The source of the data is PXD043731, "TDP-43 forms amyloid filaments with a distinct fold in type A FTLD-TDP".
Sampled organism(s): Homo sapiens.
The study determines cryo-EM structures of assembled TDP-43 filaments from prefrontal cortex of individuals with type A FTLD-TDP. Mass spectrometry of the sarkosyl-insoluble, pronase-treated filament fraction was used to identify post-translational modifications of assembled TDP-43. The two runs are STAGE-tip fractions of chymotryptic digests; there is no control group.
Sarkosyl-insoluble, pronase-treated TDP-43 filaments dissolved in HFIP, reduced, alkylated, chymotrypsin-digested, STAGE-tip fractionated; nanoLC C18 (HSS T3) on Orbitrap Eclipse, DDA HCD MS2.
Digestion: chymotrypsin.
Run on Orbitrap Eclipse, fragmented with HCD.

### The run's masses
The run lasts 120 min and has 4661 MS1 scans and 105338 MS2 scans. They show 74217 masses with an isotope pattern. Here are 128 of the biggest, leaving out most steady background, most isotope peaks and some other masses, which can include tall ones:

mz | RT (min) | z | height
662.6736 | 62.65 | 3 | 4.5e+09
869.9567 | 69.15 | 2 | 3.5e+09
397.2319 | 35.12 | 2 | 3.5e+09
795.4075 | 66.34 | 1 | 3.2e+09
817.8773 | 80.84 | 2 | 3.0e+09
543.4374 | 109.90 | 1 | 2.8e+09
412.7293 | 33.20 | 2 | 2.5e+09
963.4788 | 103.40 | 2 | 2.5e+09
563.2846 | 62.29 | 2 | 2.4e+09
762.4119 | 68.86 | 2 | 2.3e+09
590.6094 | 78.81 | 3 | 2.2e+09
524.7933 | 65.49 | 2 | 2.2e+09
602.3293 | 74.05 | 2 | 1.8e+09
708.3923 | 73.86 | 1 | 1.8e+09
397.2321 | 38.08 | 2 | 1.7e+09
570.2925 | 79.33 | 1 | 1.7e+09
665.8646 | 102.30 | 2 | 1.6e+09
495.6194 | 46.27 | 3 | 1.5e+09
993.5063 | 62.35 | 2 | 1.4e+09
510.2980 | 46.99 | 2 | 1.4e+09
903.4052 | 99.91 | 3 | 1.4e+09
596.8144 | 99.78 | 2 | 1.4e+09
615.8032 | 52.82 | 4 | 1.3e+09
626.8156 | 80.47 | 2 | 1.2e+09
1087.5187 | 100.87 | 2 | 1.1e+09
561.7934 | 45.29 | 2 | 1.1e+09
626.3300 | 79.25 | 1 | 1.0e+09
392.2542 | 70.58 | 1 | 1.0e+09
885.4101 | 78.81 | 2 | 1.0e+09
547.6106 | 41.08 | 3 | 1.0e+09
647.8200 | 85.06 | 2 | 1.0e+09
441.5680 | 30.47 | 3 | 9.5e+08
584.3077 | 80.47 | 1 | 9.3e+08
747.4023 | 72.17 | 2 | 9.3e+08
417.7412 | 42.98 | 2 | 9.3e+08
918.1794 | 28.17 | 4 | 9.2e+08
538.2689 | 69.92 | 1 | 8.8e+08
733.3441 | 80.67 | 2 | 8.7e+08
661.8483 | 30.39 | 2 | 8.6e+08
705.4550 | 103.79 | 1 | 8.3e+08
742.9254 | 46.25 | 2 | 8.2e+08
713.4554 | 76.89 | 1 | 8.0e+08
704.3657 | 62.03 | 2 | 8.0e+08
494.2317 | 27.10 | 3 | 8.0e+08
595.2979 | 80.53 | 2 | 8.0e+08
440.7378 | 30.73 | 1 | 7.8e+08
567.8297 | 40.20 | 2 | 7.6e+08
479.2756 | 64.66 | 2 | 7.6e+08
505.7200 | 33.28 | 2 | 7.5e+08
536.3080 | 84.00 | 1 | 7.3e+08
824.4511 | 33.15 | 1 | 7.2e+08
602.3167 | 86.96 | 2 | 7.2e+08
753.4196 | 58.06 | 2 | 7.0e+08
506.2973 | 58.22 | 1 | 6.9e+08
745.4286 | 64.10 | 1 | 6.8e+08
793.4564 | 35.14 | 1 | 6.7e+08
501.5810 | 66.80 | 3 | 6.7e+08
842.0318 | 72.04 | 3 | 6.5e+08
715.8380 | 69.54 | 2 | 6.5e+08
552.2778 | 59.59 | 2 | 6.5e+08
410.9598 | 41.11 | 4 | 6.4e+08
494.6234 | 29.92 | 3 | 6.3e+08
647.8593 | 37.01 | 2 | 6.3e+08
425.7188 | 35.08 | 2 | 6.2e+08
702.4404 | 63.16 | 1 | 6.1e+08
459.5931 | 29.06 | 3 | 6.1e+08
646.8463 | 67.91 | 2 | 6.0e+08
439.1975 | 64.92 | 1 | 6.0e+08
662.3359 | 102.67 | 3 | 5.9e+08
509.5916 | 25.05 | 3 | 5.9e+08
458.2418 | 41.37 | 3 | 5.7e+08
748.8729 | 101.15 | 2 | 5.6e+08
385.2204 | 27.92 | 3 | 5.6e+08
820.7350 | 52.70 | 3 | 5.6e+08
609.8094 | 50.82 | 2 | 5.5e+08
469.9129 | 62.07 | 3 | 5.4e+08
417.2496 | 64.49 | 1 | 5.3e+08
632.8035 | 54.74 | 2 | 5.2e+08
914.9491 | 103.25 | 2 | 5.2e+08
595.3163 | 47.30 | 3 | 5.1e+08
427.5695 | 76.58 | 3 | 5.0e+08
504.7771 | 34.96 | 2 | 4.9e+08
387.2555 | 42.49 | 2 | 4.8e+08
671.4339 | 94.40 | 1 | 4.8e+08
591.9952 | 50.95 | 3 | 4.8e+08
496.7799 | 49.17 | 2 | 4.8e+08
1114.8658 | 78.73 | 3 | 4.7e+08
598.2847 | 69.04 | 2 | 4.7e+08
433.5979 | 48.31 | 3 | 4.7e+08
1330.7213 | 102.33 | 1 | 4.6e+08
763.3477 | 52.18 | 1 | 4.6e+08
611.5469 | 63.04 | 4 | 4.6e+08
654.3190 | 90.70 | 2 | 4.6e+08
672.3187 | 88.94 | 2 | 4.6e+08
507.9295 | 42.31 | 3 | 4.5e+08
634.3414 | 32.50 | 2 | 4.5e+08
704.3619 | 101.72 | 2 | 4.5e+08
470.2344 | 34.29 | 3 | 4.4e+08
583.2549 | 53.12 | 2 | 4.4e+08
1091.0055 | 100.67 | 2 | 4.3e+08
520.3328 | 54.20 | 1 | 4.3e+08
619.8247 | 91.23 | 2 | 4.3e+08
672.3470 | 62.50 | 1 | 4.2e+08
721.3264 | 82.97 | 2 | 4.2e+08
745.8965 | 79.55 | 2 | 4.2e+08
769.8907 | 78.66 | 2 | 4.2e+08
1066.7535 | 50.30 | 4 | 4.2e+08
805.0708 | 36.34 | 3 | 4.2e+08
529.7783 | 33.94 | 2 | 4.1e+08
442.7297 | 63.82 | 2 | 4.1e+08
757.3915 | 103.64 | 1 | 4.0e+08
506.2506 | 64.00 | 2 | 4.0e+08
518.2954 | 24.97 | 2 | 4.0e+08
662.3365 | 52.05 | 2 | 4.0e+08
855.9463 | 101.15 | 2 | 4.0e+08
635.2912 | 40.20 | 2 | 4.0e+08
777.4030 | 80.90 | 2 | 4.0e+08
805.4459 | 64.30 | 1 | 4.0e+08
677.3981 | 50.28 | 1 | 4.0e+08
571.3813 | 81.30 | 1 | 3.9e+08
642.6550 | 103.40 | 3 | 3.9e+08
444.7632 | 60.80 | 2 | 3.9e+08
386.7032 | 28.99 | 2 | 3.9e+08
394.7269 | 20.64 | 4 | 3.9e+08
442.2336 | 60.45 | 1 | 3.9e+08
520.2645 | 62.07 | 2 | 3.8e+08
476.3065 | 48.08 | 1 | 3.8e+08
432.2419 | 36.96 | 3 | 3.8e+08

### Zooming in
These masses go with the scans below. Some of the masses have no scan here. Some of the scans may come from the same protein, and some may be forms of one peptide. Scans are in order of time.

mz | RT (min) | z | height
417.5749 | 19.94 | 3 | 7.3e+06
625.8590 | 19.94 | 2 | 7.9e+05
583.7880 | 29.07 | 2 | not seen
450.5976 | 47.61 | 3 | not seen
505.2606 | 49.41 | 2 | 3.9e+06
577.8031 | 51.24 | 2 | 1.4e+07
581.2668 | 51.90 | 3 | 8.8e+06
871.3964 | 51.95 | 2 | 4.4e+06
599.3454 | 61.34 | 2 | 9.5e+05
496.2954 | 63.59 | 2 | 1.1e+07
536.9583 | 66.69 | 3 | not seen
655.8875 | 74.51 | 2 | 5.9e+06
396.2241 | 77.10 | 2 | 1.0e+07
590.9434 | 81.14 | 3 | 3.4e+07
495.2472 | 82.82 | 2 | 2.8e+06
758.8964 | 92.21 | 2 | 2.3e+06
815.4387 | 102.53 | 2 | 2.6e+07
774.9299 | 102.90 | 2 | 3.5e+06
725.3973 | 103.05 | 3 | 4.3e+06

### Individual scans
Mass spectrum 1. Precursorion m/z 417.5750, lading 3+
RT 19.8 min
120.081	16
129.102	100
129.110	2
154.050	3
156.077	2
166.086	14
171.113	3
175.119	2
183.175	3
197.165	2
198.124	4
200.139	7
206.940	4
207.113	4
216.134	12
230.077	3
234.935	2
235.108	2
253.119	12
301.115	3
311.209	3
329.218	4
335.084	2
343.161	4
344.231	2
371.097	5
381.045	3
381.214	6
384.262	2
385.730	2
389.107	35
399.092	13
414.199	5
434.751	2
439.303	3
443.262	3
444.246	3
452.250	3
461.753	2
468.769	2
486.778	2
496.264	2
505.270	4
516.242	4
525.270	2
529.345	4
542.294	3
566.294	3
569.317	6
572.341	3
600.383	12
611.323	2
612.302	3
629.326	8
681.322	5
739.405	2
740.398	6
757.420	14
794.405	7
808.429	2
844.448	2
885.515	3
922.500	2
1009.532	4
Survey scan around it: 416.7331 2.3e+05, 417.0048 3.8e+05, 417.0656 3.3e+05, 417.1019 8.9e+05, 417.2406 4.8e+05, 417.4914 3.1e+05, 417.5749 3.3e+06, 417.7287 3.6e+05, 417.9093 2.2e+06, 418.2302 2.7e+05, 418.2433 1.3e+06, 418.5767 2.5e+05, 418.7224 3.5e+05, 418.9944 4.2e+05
Peak labels: {"y1 +F": 166.086, "y2 +S": 253.119, "y3 +K": 381.214, "y4 +A": 452.250, "y5 +N": 566.294, "y6 +D": 681.322, "y7 +I": 794.405, "y8 +K": 922.500, "y8^2": 461.753, "y9 +S": 1009.532, "y9^2": 505.270, "y10^2 +K": 569.317, "b3 +IKS": 329.218, "y2-18": 235.108, "y9-18^2": 496.264, "b3-18": 311.209, "b4-18": 439.303, "internal DNA": 301.115, "internal IDN": 343.161, "internal KSK": 344.231, "internal IDNA": 414.199, "internal SKID": 444.246, "Imm-F": 120.081}
Best match: IKSKIDNAKSF
Probability correct: 99%

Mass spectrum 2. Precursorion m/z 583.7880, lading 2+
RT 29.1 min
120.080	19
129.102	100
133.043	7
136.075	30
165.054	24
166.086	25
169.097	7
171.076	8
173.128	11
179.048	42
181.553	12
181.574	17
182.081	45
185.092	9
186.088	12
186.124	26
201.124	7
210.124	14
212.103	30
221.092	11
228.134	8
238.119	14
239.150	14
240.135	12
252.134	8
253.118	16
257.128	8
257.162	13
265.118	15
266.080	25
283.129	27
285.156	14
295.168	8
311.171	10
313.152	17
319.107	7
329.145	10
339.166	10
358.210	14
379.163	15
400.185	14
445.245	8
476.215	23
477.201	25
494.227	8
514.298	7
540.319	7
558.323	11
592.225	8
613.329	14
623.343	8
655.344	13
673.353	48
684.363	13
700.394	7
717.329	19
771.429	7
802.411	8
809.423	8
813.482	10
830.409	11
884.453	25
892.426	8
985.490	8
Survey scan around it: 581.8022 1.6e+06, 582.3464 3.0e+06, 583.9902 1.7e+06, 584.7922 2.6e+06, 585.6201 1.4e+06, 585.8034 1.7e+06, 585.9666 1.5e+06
Peak labels: {"y1 +Y": 182.081, "y2 +T": 283.129, "y4 +PN": 494.227, "b2 +GK": 186.124, "b3 +A": 257.162, "b4 +T": 358.210, "b5 +S": 445.245, "b6 +I": 558.323, "b7 +D": 673.353, "b9 +PN": 884.453, "b10 +T": 985.490, "y2-18": 265.118, "y3-18": 379.163, "y4-18": 476.215, "y4-17": 477.201, "y5-17": 592.225, "b2-17": 169.097, "b3-18": 239.150, "b3-17": 240.135, "b6-18": 540.319, "b7-18": 655.344, "internal PNT": 313.152, "Imm-Y": 136.075}
Best match: GKATSIDPNTY
Probability correct: 99%

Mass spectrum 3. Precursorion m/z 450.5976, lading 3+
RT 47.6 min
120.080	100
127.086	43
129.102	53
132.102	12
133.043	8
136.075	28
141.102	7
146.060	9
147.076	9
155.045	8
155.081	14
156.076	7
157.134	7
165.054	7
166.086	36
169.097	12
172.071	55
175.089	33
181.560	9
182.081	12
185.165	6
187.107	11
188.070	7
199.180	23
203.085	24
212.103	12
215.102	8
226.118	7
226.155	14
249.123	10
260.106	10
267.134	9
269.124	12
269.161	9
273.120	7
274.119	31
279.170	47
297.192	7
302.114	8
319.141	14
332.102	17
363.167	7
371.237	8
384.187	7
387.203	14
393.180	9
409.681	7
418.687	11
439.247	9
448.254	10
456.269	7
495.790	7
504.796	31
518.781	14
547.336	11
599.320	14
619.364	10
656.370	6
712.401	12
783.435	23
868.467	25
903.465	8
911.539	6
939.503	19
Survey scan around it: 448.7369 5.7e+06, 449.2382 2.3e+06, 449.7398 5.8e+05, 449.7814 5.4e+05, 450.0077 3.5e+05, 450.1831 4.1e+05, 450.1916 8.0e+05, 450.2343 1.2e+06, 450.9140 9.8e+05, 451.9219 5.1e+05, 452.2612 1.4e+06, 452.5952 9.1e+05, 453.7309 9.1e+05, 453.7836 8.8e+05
Peak labels: {"y1 +L": 132.102, "y2 +H": 269.161, "y3 +D": 384.187, "y5 +SK": 599.320, "y6 +I": 712.401, "y7 +A": 783.435, "y8 +K": 911.539, "y8^2": 456.269, "y9^2 +P": 504.796, "y9-18^2": 495.790, "a2": 199.180}
Best match: IIDPKAISKDHL
Probability correct: 99%

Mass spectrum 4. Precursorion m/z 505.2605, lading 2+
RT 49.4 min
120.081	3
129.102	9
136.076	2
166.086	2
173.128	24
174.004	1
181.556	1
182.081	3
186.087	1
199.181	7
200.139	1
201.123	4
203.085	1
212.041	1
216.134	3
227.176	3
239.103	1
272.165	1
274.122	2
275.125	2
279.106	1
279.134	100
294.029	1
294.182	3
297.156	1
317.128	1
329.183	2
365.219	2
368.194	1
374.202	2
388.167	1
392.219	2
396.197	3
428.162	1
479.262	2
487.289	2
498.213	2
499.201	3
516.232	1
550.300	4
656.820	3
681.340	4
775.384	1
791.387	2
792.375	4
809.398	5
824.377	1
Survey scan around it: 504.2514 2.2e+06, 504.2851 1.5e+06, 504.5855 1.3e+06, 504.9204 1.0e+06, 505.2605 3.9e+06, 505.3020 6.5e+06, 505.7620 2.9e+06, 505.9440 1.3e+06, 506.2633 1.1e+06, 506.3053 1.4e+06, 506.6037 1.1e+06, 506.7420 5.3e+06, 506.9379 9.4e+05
Peak labels: {"y1 +F": 166.086, "y2 +K": 294.182, "y3 +A": 365.219, "y4 +N": 479.262, "y5 +A": 550.300, "y6 +M": 681.340, "y7 +Q": 809.398, "b2 +SI": 201.123, "b3 +Q": 329.183, "y7-17": 792.375, "a2": 173.128, "internal MAN": 317.128, "internal MANA": 388.167, "Imm-F": 120.081}
Best match: SIQMANAKF
Probability correct: 99%

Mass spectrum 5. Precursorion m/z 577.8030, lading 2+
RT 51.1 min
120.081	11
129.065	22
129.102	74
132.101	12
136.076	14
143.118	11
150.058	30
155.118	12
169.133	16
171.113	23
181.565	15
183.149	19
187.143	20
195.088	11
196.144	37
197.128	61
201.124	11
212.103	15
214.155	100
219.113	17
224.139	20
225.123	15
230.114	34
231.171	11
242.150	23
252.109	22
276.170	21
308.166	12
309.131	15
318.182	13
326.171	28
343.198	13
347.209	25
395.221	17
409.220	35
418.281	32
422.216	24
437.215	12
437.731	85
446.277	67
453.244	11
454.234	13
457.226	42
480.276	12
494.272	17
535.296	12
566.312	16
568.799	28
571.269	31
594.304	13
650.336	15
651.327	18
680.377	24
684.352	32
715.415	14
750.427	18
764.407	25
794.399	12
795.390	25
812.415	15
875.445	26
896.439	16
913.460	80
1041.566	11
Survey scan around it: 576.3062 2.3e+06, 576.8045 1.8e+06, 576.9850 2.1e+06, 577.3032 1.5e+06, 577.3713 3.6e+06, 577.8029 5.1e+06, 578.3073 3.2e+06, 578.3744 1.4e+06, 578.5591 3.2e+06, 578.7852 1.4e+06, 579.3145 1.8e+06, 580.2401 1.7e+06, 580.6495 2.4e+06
Peak labels: {"y1 +M": 150.058, "y4 +HGL": 457.226, "y5 +N": 571.269, "y6 +I": 684.352, "y7 +Q": 812.415, "y8 +T": 913.460, "b2 +QI": 242.150, "b3 +T": 343.198, "y7-17": 795.390, "y8-17": 896.439, "b2-18": 224.139, "b2-17": 225.123, "b3-17": 326.171, "b4-18": 453.244, "b4-17": 454.234, "b6-18": 680.377, "b7-18^2": 409.220, "b8-17": 875.445, "b8-18^2": 437.731, "b9-18^2": 494.272, "a2": 214.155, "parent-18^2": 568.799, "internal GL-28": 143.118, "internal GL": 171.113, "internal HG": 195.088, "internal TQ-18": 212.103, "internal TQ": 230.114, "internal NH": 252.109, "internal NHG": 309.131, "internal INHG": 422.216}
Best match: QITQINHGLM
Probability correct: 99%

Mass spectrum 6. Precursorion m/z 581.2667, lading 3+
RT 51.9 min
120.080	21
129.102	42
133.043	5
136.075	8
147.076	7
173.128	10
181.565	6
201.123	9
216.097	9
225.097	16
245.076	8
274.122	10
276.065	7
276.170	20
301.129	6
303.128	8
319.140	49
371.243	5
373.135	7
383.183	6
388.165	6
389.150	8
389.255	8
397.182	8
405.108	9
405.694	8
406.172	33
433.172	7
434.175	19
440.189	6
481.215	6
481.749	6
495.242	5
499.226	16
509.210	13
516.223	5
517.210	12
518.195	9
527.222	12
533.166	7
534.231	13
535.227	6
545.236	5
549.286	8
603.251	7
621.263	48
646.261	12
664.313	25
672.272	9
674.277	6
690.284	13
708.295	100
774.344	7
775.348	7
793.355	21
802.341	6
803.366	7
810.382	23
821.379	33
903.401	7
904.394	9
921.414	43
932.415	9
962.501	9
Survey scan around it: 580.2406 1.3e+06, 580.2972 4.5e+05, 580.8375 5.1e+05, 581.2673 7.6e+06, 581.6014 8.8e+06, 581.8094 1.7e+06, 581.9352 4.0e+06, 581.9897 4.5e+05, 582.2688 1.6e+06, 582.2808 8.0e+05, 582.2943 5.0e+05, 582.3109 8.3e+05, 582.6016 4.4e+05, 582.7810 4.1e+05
Peak labels: {"y2 +HY": 319.140, "y3 +S": 406.172, "y4 +Q": 534.231, "y5 +S": 621.263, "y6 +S": 708.295, "y7 +L": 821.379, "b2 +FK": 276.170, "b3 +L": 389.255, "b4 +C[Carbamidomethyl]": 549.286, "b5 +D": 664.313, "b6 +E": 793.355, "b6^2": 397.182, "b7 +Q": 921.414, "y2-18": 301.129, "y3-18": 388.165, "y4-18": 516.223, "y5-18": 603.251, "y6-18": 690.284, "y7-18": 803.366, "y8-17": 932.415, "b3-18": 371.243, "b6-18": 775.348, "b7-18": 903.401, "b7-17": 904.394, "internal LS-28": 173.128, "internal LS": 201.123, "internal SQ": 216.097, "internal SH": 225.097, "internal DE": 245.076, "internal LC[Carbamidomethyl]": 274.122, "internal C[Carbamidomethyl]D": 276.065, "internal SSQ": 303.128, "internal DEQ": 373.135, "internal LC[Carbamidomethyl]D": 389.150, "internal C[Carbamidomethyl]DE": 405.108, "internal SQSH": 440.189, "internal LC[Carbamidomethyl]DE": 518.195, "internal C[Carbamidomethyl]DEQ": 533.166, "Imm-F": 120.080, "Imm-C(cam)": 133.043, "Imm-Y": 136.075}
Best match: FKLC[Carbamidomethyl]DEQLSSQSHY
Probability correct: 99%

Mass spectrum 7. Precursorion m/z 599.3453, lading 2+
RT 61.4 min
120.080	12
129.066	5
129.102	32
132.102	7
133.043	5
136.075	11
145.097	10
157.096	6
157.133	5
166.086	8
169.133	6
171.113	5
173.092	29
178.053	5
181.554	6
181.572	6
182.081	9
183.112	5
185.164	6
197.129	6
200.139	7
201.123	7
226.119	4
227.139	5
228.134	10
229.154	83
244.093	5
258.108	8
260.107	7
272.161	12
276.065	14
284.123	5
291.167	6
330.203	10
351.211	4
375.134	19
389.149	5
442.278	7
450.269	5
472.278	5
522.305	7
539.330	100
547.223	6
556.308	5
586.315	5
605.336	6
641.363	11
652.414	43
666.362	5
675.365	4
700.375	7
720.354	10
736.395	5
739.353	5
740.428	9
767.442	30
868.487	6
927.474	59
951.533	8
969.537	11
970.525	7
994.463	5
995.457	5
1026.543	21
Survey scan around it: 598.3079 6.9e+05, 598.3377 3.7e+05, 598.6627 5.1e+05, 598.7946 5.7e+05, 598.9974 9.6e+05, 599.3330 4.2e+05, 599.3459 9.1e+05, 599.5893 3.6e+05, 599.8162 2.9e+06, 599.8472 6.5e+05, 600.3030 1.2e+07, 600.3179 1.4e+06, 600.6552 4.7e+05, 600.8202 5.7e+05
Peak labels: {"y1 +L": 132.102, "y2 +P": 229.154, "y3 +T": 330.203, "b2 +GV": 157.096, "b6": 641.363, "b7 +V": 740.428, "b8 +Q": 868.487, "b9 +T": 969.537, "b9-18": 951.533, "a2": 129.102}
Best match: GVQDKLVQTPL
Probability correct: 99%

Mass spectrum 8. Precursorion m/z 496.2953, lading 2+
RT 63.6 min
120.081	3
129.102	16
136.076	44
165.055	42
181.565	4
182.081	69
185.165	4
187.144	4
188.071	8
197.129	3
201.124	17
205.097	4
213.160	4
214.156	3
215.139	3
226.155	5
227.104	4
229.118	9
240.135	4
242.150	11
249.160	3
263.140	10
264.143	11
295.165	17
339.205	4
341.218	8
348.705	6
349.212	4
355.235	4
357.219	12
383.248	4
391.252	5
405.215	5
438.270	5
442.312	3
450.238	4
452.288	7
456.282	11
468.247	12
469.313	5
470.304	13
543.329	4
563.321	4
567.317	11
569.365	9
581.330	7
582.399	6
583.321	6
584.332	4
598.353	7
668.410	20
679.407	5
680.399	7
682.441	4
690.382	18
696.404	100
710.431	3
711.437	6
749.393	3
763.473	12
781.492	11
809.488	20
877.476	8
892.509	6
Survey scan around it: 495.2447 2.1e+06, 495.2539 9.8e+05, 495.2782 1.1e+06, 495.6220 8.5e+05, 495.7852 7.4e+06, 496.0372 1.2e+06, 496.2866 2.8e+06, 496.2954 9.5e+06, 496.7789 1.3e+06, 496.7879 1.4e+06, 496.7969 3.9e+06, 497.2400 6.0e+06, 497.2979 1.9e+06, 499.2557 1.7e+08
Peak labels: {"y1 +Y": 182.081, "y2 +L": 295.165, "y6": 763.473, "y7 +E": 892.509, "b2 +VE": 229.118, "b4 +KV": 456.282, "b5 +L": 569.365, "b6^2 +Q": 349.212, "y3-18": 405.215, "b3-18": 339.205, "b4-18": 438.270, "b6-18": 679.407, "b6-17": 680.399, "a2": 201.124, "internal VLQ": 341.218, "internal LQL": 355.235, "internal KVLQ": 469.313, "Imm-Y": 136.076}
Best match: VEKVLQLY
Probability correct: 98%

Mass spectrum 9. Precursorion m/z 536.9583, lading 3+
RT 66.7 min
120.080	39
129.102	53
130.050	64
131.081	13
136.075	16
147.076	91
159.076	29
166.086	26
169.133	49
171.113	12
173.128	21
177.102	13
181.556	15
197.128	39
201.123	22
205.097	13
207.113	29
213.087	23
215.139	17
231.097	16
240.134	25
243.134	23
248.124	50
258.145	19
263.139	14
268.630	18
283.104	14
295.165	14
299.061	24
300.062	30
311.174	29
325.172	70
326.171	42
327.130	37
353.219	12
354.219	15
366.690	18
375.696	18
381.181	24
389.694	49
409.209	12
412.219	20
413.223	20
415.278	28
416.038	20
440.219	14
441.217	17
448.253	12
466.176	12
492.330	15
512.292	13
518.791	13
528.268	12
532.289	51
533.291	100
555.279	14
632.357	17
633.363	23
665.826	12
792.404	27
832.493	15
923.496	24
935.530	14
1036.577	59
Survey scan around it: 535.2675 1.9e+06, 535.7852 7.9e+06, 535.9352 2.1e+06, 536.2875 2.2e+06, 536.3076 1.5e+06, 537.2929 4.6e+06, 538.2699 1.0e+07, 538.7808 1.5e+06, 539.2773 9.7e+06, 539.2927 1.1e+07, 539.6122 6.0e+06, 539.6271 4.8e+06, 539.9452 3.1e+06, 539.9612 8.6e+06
Peak labels: {"y1 +Q": 147.076, "y2 +T": 248.124, "b2 +TG": 159.076, "b9": 923.496, "b10 +L": 1036.577, "b10^2": 518.791, "y1-17": 130.050, "y2-17": 231.097, "y5-18": 555.279, "b8-18": 792.404, "a2": 131.081, "internal PVE": 326.171, "internal IKHL": 492.330}
Best match: TGSADIKHLLPVETQ
Probability correct: 90%

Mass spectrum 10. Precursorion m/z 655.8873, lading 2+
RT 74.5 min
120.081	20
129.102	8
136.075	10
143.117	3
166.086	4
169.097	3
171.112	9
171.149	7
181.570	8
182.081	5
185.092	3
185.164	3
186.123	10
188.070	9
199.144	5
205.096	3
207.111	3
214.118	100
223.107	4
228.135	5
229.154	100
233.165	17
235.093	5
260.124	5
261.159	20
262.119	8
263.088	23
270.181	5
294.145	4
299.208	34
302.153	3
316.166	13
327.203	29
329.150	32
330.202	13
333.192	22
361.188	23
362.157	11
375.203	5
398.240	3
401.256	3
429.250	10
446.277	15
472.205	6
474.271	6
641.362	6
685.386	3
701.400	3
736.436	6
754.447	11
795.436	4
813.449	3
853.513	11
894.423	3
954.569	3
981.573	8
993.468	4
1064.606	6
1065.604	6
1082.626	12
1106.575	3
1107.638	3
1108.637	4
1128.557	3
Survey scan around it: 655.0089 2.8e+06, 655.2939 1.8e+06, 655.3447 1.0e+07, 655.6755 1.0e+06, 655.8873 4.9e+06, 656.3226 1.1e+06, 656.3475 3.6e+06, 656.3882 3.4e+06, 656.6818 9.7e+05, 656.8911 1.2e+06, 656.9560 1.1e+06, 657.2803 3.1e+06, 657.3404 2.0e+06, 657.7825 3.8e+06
Compared with scan 7, the neutral mass is about 113.08 Da heavier. Shared peaks include that scan's y2 and y3. Shifted by that mass: that scan's b2 to 270.181 (b3 here), b6 to 754.447 (b7 here), b7 to 853.513 (b8 here), b8 to 981.573 (b9 here), b9 to 1082.626 (b10 here).
Peak labels: {"y2 +PL": 229.154, "y3 +T": 330.202, "b2 +LG": 171.112, "b3 +V": 270.181, "b4 +Q": 398.240, "b6 +DK": 641.362, "b7 +L": 754.447, "b8 +V": 853.513, "b9 +Q": 981.573, "b10 +T": 1082.626, "b7-18": 736.436, "b10-18": 1064.606, "a2": 143.117, "b10-18+i": 1065.604}
Best match: LGVQDKLVQTPL
Probability correct: 99%

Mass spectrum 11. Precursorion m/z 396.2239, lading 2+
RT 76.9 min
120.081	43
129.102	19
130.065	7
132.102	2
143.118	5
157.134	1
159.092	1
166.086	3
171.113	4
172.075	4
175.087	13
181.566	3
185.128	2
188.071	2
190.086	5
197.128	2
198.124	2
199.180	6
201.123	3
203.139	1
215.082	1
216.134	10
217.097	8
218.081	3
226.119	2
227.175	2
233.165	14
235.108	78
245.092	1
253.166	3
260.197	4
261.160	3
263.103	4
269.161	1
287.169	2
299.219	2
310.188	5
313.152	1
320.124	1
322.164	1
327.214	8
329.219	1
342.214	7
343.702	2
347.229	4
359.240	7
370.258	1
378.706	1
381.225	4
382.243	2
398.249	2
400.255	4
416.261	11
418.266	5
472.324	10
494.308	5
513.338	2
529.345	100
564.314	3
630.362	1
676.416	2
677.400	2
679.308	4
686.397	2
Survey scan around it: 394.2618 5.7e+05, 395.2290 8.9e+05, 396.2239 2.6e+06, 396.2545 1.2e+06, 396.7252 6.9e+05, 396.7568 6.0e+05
Peak labels: {"y1 +L": 132.102, "y2 +A": 203.139, "y3 +R": 359.240, "y4 +L": 472.324, "y5 +G": 529.345, "y6 +F": 676.416, "b2 +DF": 263.103, "b3 +G": 320.124, "y2-18": 185.128, "y3-17": 342.214, "b2-18": 245.092, "b6-17^2": 322.164, "a2": 235.108, "internal GL-28": 143.118, "internal GL": 171.113, "internal GLR": 327.214, "internal GLRA": 398.249, "Imm-F": 120.081}
Best match: DFGLRAL
Probability correct: 98%

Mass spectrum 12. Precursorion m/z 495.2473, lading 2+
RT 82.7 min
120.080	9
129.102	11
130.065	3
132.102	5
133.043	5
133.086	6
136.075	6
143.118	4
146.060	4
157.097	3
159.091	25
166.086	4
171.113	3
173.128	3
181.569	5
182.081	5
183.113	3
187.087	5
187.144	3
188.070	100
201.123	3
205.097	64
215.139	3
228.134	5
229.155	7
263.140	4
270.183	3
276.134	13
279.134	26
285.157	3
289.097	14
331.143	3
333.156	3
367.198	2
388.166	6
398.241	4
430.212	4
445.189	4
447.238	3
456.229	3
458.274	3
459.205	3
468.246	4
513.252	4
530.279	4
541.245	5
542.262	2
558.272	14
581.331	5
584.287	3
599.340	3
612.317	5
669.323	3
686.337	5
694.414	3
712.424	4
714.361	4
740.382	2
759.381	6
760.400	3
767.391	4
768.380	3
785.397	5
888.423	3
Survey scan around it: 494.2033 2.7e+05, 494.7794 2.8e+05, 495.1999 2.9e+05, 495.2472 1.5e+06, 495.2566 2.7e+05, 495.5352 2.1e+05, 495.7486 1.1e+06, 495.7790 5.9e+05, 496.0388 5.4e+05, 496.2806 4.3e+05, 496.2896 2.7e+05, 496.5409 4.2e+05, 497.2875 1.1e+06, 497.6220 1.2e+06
Peak labels: {"y1 +W": 205.097, "y2 +A": 276.134, "y3 +G": 333.156, "b2 +VG": 157.097, "b3 +L": 270.183, "b4 +C[Carbamidomethyl]": 430.212, "b5 +Q": 558.272, "b7 +VG": 714.361, "b8 +A": 785.397, "y1-18": 187.087, "b5-17": 541.245, "b8-18": 767.391, "b8-17": 768.380, "a2": 129.102, "a5": 530.279, "internal VGA": 228.134, "internal QVG": 285.157, "internal GLC[Carbamidomethyl]": 331.143, "internal C[Carbamidomethyl]QV": 388.166, "internal C[Carbamidomethyl]QVG": 445.189, "internal GLC[Carbamidomethyl]Q": 459.205, "Imm-C(cam)": 133.043, "Imm-W": 159.091}
Best match: VGLC[Carbamidomethyl]QVGAW
Probability correct: 99%

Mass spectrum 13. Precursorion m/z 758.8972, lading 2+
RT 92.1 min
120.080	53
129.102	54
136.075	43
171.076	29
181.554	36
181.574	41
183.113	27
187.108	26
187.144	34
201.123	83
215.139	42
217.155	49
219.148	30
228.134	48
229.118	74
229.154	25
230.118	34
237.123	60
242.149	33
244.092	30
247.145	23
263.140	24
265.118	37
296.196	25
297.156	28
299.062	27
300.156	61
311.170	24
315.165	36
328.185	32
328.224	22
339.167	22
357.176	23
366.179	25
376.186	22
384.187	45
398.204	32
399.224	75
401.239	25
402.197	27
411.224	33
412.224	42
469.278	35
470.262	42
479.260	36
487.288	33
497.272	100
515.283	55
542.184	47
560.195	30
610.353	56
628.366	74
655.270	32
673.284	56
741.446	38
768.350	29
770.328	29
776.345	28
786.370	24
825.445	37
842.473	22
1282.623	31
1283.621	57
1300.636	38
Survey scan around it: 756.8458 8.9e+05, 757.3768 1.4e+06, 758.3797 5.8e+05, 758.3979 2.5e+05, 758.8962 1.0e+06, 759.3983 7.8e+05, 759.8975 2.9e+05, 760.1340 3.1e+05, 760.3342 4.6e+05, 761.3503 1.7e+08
Peak labels: {"y2 +VV": 217.155, "y7": 776.345, "b3 +AGV": 228.134, "b4 +S": 315.165, "b5 +S": 402.197, "b6 +I": 515.283, "b7 +I": 628.366, "b8 +L": 741.446, "b13": 1300.636, "b4-18": 297.156, "b5-18": 384.187, "b6-18": 497.272, "b7-18": 610.353, "b13-18": 1282.623, "b13-17": 1283.621, "a6": 487.288, "internal LNE-18": 339.167, "internal LNE": 357.176, "internal SSII": 401.239, "internal ILNE": 470.262}
Best match: AGVSSIILNEDNSVV
Probability correct: 99%

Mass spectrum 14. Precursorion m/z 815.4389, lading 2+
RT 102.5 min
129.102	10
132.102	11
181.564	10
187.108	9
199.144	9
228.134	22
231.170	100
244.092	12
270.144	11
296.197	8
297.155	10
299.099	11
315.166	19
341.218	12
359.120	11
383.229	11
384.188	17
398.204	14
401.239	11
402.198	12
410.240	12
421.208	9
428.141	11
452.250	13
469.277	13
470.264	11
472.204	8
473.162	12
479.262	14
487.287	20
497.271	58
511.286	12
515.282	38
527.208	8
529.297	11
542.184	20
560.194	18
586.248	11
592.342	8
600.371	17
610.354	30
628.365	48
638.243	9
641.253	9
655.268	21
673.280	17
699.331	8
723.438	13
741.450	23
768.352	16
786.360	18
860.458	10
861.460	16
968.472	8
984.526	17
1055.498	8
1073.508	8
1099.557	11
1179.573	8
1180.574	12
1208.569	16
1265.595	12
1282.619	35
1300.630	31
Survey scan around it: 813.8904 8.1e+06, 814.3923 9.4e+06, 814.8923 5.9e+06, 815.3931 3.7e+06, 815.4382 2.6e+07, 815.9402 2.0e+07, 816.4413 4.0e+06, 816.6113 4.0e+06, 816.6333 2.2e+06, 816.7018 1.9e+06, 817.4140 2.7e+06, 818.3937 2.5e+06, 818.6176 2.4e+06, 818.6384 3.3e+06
Compared with scan 13, the neutral mass is about 113.08 Da heavier. Recurring here: scan 13's b3, b4, b5, b6, b7, b8 and b13.
Peak labels: {"y1 +L": 132.102, "y2 +V": 231.170, "b3 +AGV": 228.134, "b4 +S": 315.166, "b5 +S": 402.198, "b6 +I": 515.282, "b7 +I": 628.365, "b8 +L": 741.450, "b10 +NE": 984.526, "b11 +D": 1099.557, "b13 +NS": 1300.630, "b4-18": 297.155, "b5-18": 384.188, "b6-18": 497.271, "b7-18": 610.354, "b8-18": 723.438, "b13-18": 1282.619, "a6": 487.287, "a7": 600.371, "internal VS": 187.108, "internal VV": 199.144, "internal NE": 244.092, "internal ILN": 341.218, "internal NED": 359.120, "internal SSII": 401.239, "internal ILNE": 470.264, "internal LNED": 472.204, "internal NEDN": 473.162}
Best match: AGVSSIILNEDNSVVL
Probability correct: 99%

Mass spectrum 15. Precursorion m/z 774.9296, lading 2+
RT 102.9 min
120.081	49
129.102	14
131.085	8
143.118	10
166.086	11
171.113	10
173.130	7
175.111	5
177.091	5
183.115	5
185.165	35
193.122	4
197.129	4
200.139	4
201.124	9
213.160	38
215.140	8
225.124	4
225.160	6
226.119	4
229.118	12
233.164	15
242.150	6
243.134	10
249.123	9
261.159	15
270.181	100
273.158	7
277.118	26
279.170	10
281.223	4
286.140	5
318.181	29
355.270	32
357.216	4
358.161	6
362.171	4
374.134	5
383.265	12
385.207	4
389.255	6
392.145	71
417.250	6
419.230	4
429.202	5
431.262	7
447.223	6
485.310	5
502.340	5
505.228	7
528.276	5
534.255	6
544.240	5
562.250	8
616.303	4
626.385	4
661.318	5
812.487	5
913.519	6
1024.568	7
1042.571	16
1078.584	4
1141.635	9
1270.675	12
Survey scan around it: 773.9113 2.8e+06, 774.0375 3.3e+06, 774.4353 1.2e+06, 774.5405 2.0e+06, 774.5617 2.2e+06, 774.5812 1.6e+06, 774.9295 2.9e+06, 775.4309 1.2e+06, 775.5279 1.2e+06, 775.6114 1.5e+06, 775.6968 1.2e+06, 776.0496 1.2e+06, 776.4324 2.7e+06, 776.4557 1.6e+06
Peak labels: {"y1 +F": 166.086, "y2 +I": 279.170, "b2 +AK": 200.139, "b6": 626.385, "b7^2 +S": 357.216, "b8 +V": 812.487, "b9 +T": 913.519, "b10 +E": 1042.571, "b11 +V": 1141.635, "b12 +E": 1270.675, "y2-18": 261.159, "b2-17": 183.115, "b10-18": 1024.568, "Imm-F": 120.081}
Best match: AKLLAESVTEVEIF
Probability correct: 99%

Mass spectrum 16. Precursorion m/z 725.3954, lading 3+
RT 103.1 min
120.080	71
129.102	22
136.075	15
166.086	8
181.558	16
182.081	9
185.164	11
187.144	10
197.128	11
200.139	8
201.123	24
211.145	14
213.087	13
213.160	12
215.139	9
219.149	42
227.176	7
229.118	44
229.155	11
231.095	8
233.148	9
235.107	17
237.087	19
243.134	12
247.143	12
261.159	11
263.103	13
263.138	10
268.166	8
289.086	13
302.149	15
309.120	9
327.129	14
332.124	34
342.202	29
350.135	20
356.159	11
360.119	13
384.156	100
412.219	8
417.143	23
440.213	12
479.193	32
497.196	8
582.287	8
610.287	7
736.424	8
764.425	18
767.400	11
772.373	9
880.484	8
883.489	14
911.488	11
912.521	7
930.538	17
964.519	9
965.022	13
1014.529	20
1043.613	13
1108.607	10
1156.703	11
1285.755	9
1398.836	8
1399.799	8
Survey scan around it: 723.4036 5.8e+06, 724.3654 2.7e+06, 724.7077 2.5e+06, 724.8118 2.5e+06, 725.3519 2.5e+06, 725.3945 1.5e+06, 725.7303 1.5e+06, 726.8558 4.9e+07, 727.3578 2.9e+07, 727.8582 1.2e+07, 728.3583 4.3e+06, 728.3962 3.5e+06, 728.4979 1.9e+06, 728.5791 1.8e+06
Peak labels: {"y9": 930.538, "y10 +I": 1043.613, "y11 +I": 1156.703, "y12 +E": 1285.755, "y13 +L": 1398.836, "y18^2": 964.519, "b2 +FV": 247.143, "y9-18": 912.521, "a2": 219.149, "Imm-F": 120.080, "y18^2+i": 965.022}
Best match: FVGDEDLLEIIGNSKNVAKL
Probability correct: 90%

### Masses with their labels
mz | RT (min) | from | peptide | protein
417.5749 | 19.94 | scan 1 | IKSKIDNAKSF | DYNC1H1
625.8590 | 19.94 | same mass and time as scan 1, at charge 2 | IKSKIDNAKSF | DYNC1H1
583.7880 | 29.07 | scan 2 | GKATSIDPNTY | DYNC1H1
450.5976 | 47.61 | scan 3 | IIDPKAISKDHL | DYNC1H1
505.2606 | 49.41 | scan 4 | SIQMANAKF | DYNC1H1
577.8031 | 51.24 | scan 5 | QITQINHGLM | DYNC1H1
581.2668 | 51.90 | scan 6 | FKLC[Carbamidomethyl]DEQLSSQSHY | DYNC1H1
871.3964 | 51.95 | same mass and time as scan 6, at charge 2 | FKLC[Carbamidomethyl]DEQLSSQSHY | DYNC1H1
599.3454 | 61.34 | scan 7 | GVQDKLVQTPL | DYNC1H1
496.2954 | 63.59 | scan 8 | VEKVLQLY | DYNC1H1
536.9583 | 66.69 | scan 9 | TGSADIKHLLPVETQ | DYNC1H1
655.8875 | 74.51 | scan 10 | LGVQDKLVQTPL | DYNC1H1
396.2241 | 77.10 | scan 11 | DFGLRAL | DYNC1H1 (or a close relative)
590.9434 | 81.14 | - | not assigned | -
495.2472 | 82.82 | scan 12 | VGLC[Carbamidomethyl]QVGAW | DYNC1H1
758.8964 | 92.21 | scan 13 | AGVSSIILNEDNSVV | DYNC1H1
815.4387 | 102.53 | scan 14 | AGVSSIILNEDNSVVL | DYNC1H1
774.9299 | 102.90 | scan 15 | AKLLAESVTEVEIF | DYNC1H1
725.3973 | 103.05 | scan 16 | FVGDEDLLEIIGNSKNVAKL | DYNC1H1

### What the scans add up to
- Scans 1, 2, 3, 4, 5, 6, 7, 8, 9, 10, 11, 12, 13, 14, 15 and 16: 16 peptides of Cytoplasmic dynein 1 heavy chain 1 (DYNC1H1, Q14204). These scans cover residues 1552-1566, 1631-1650, 1659-1674, 1714-1738, 1826-1836, 1858-1866, 1873-1884, 1946-1954, 2073-2093, 2204-2221 and 2253-2264 of its 4646 residues. 1 of the peptides could also come from a close relative.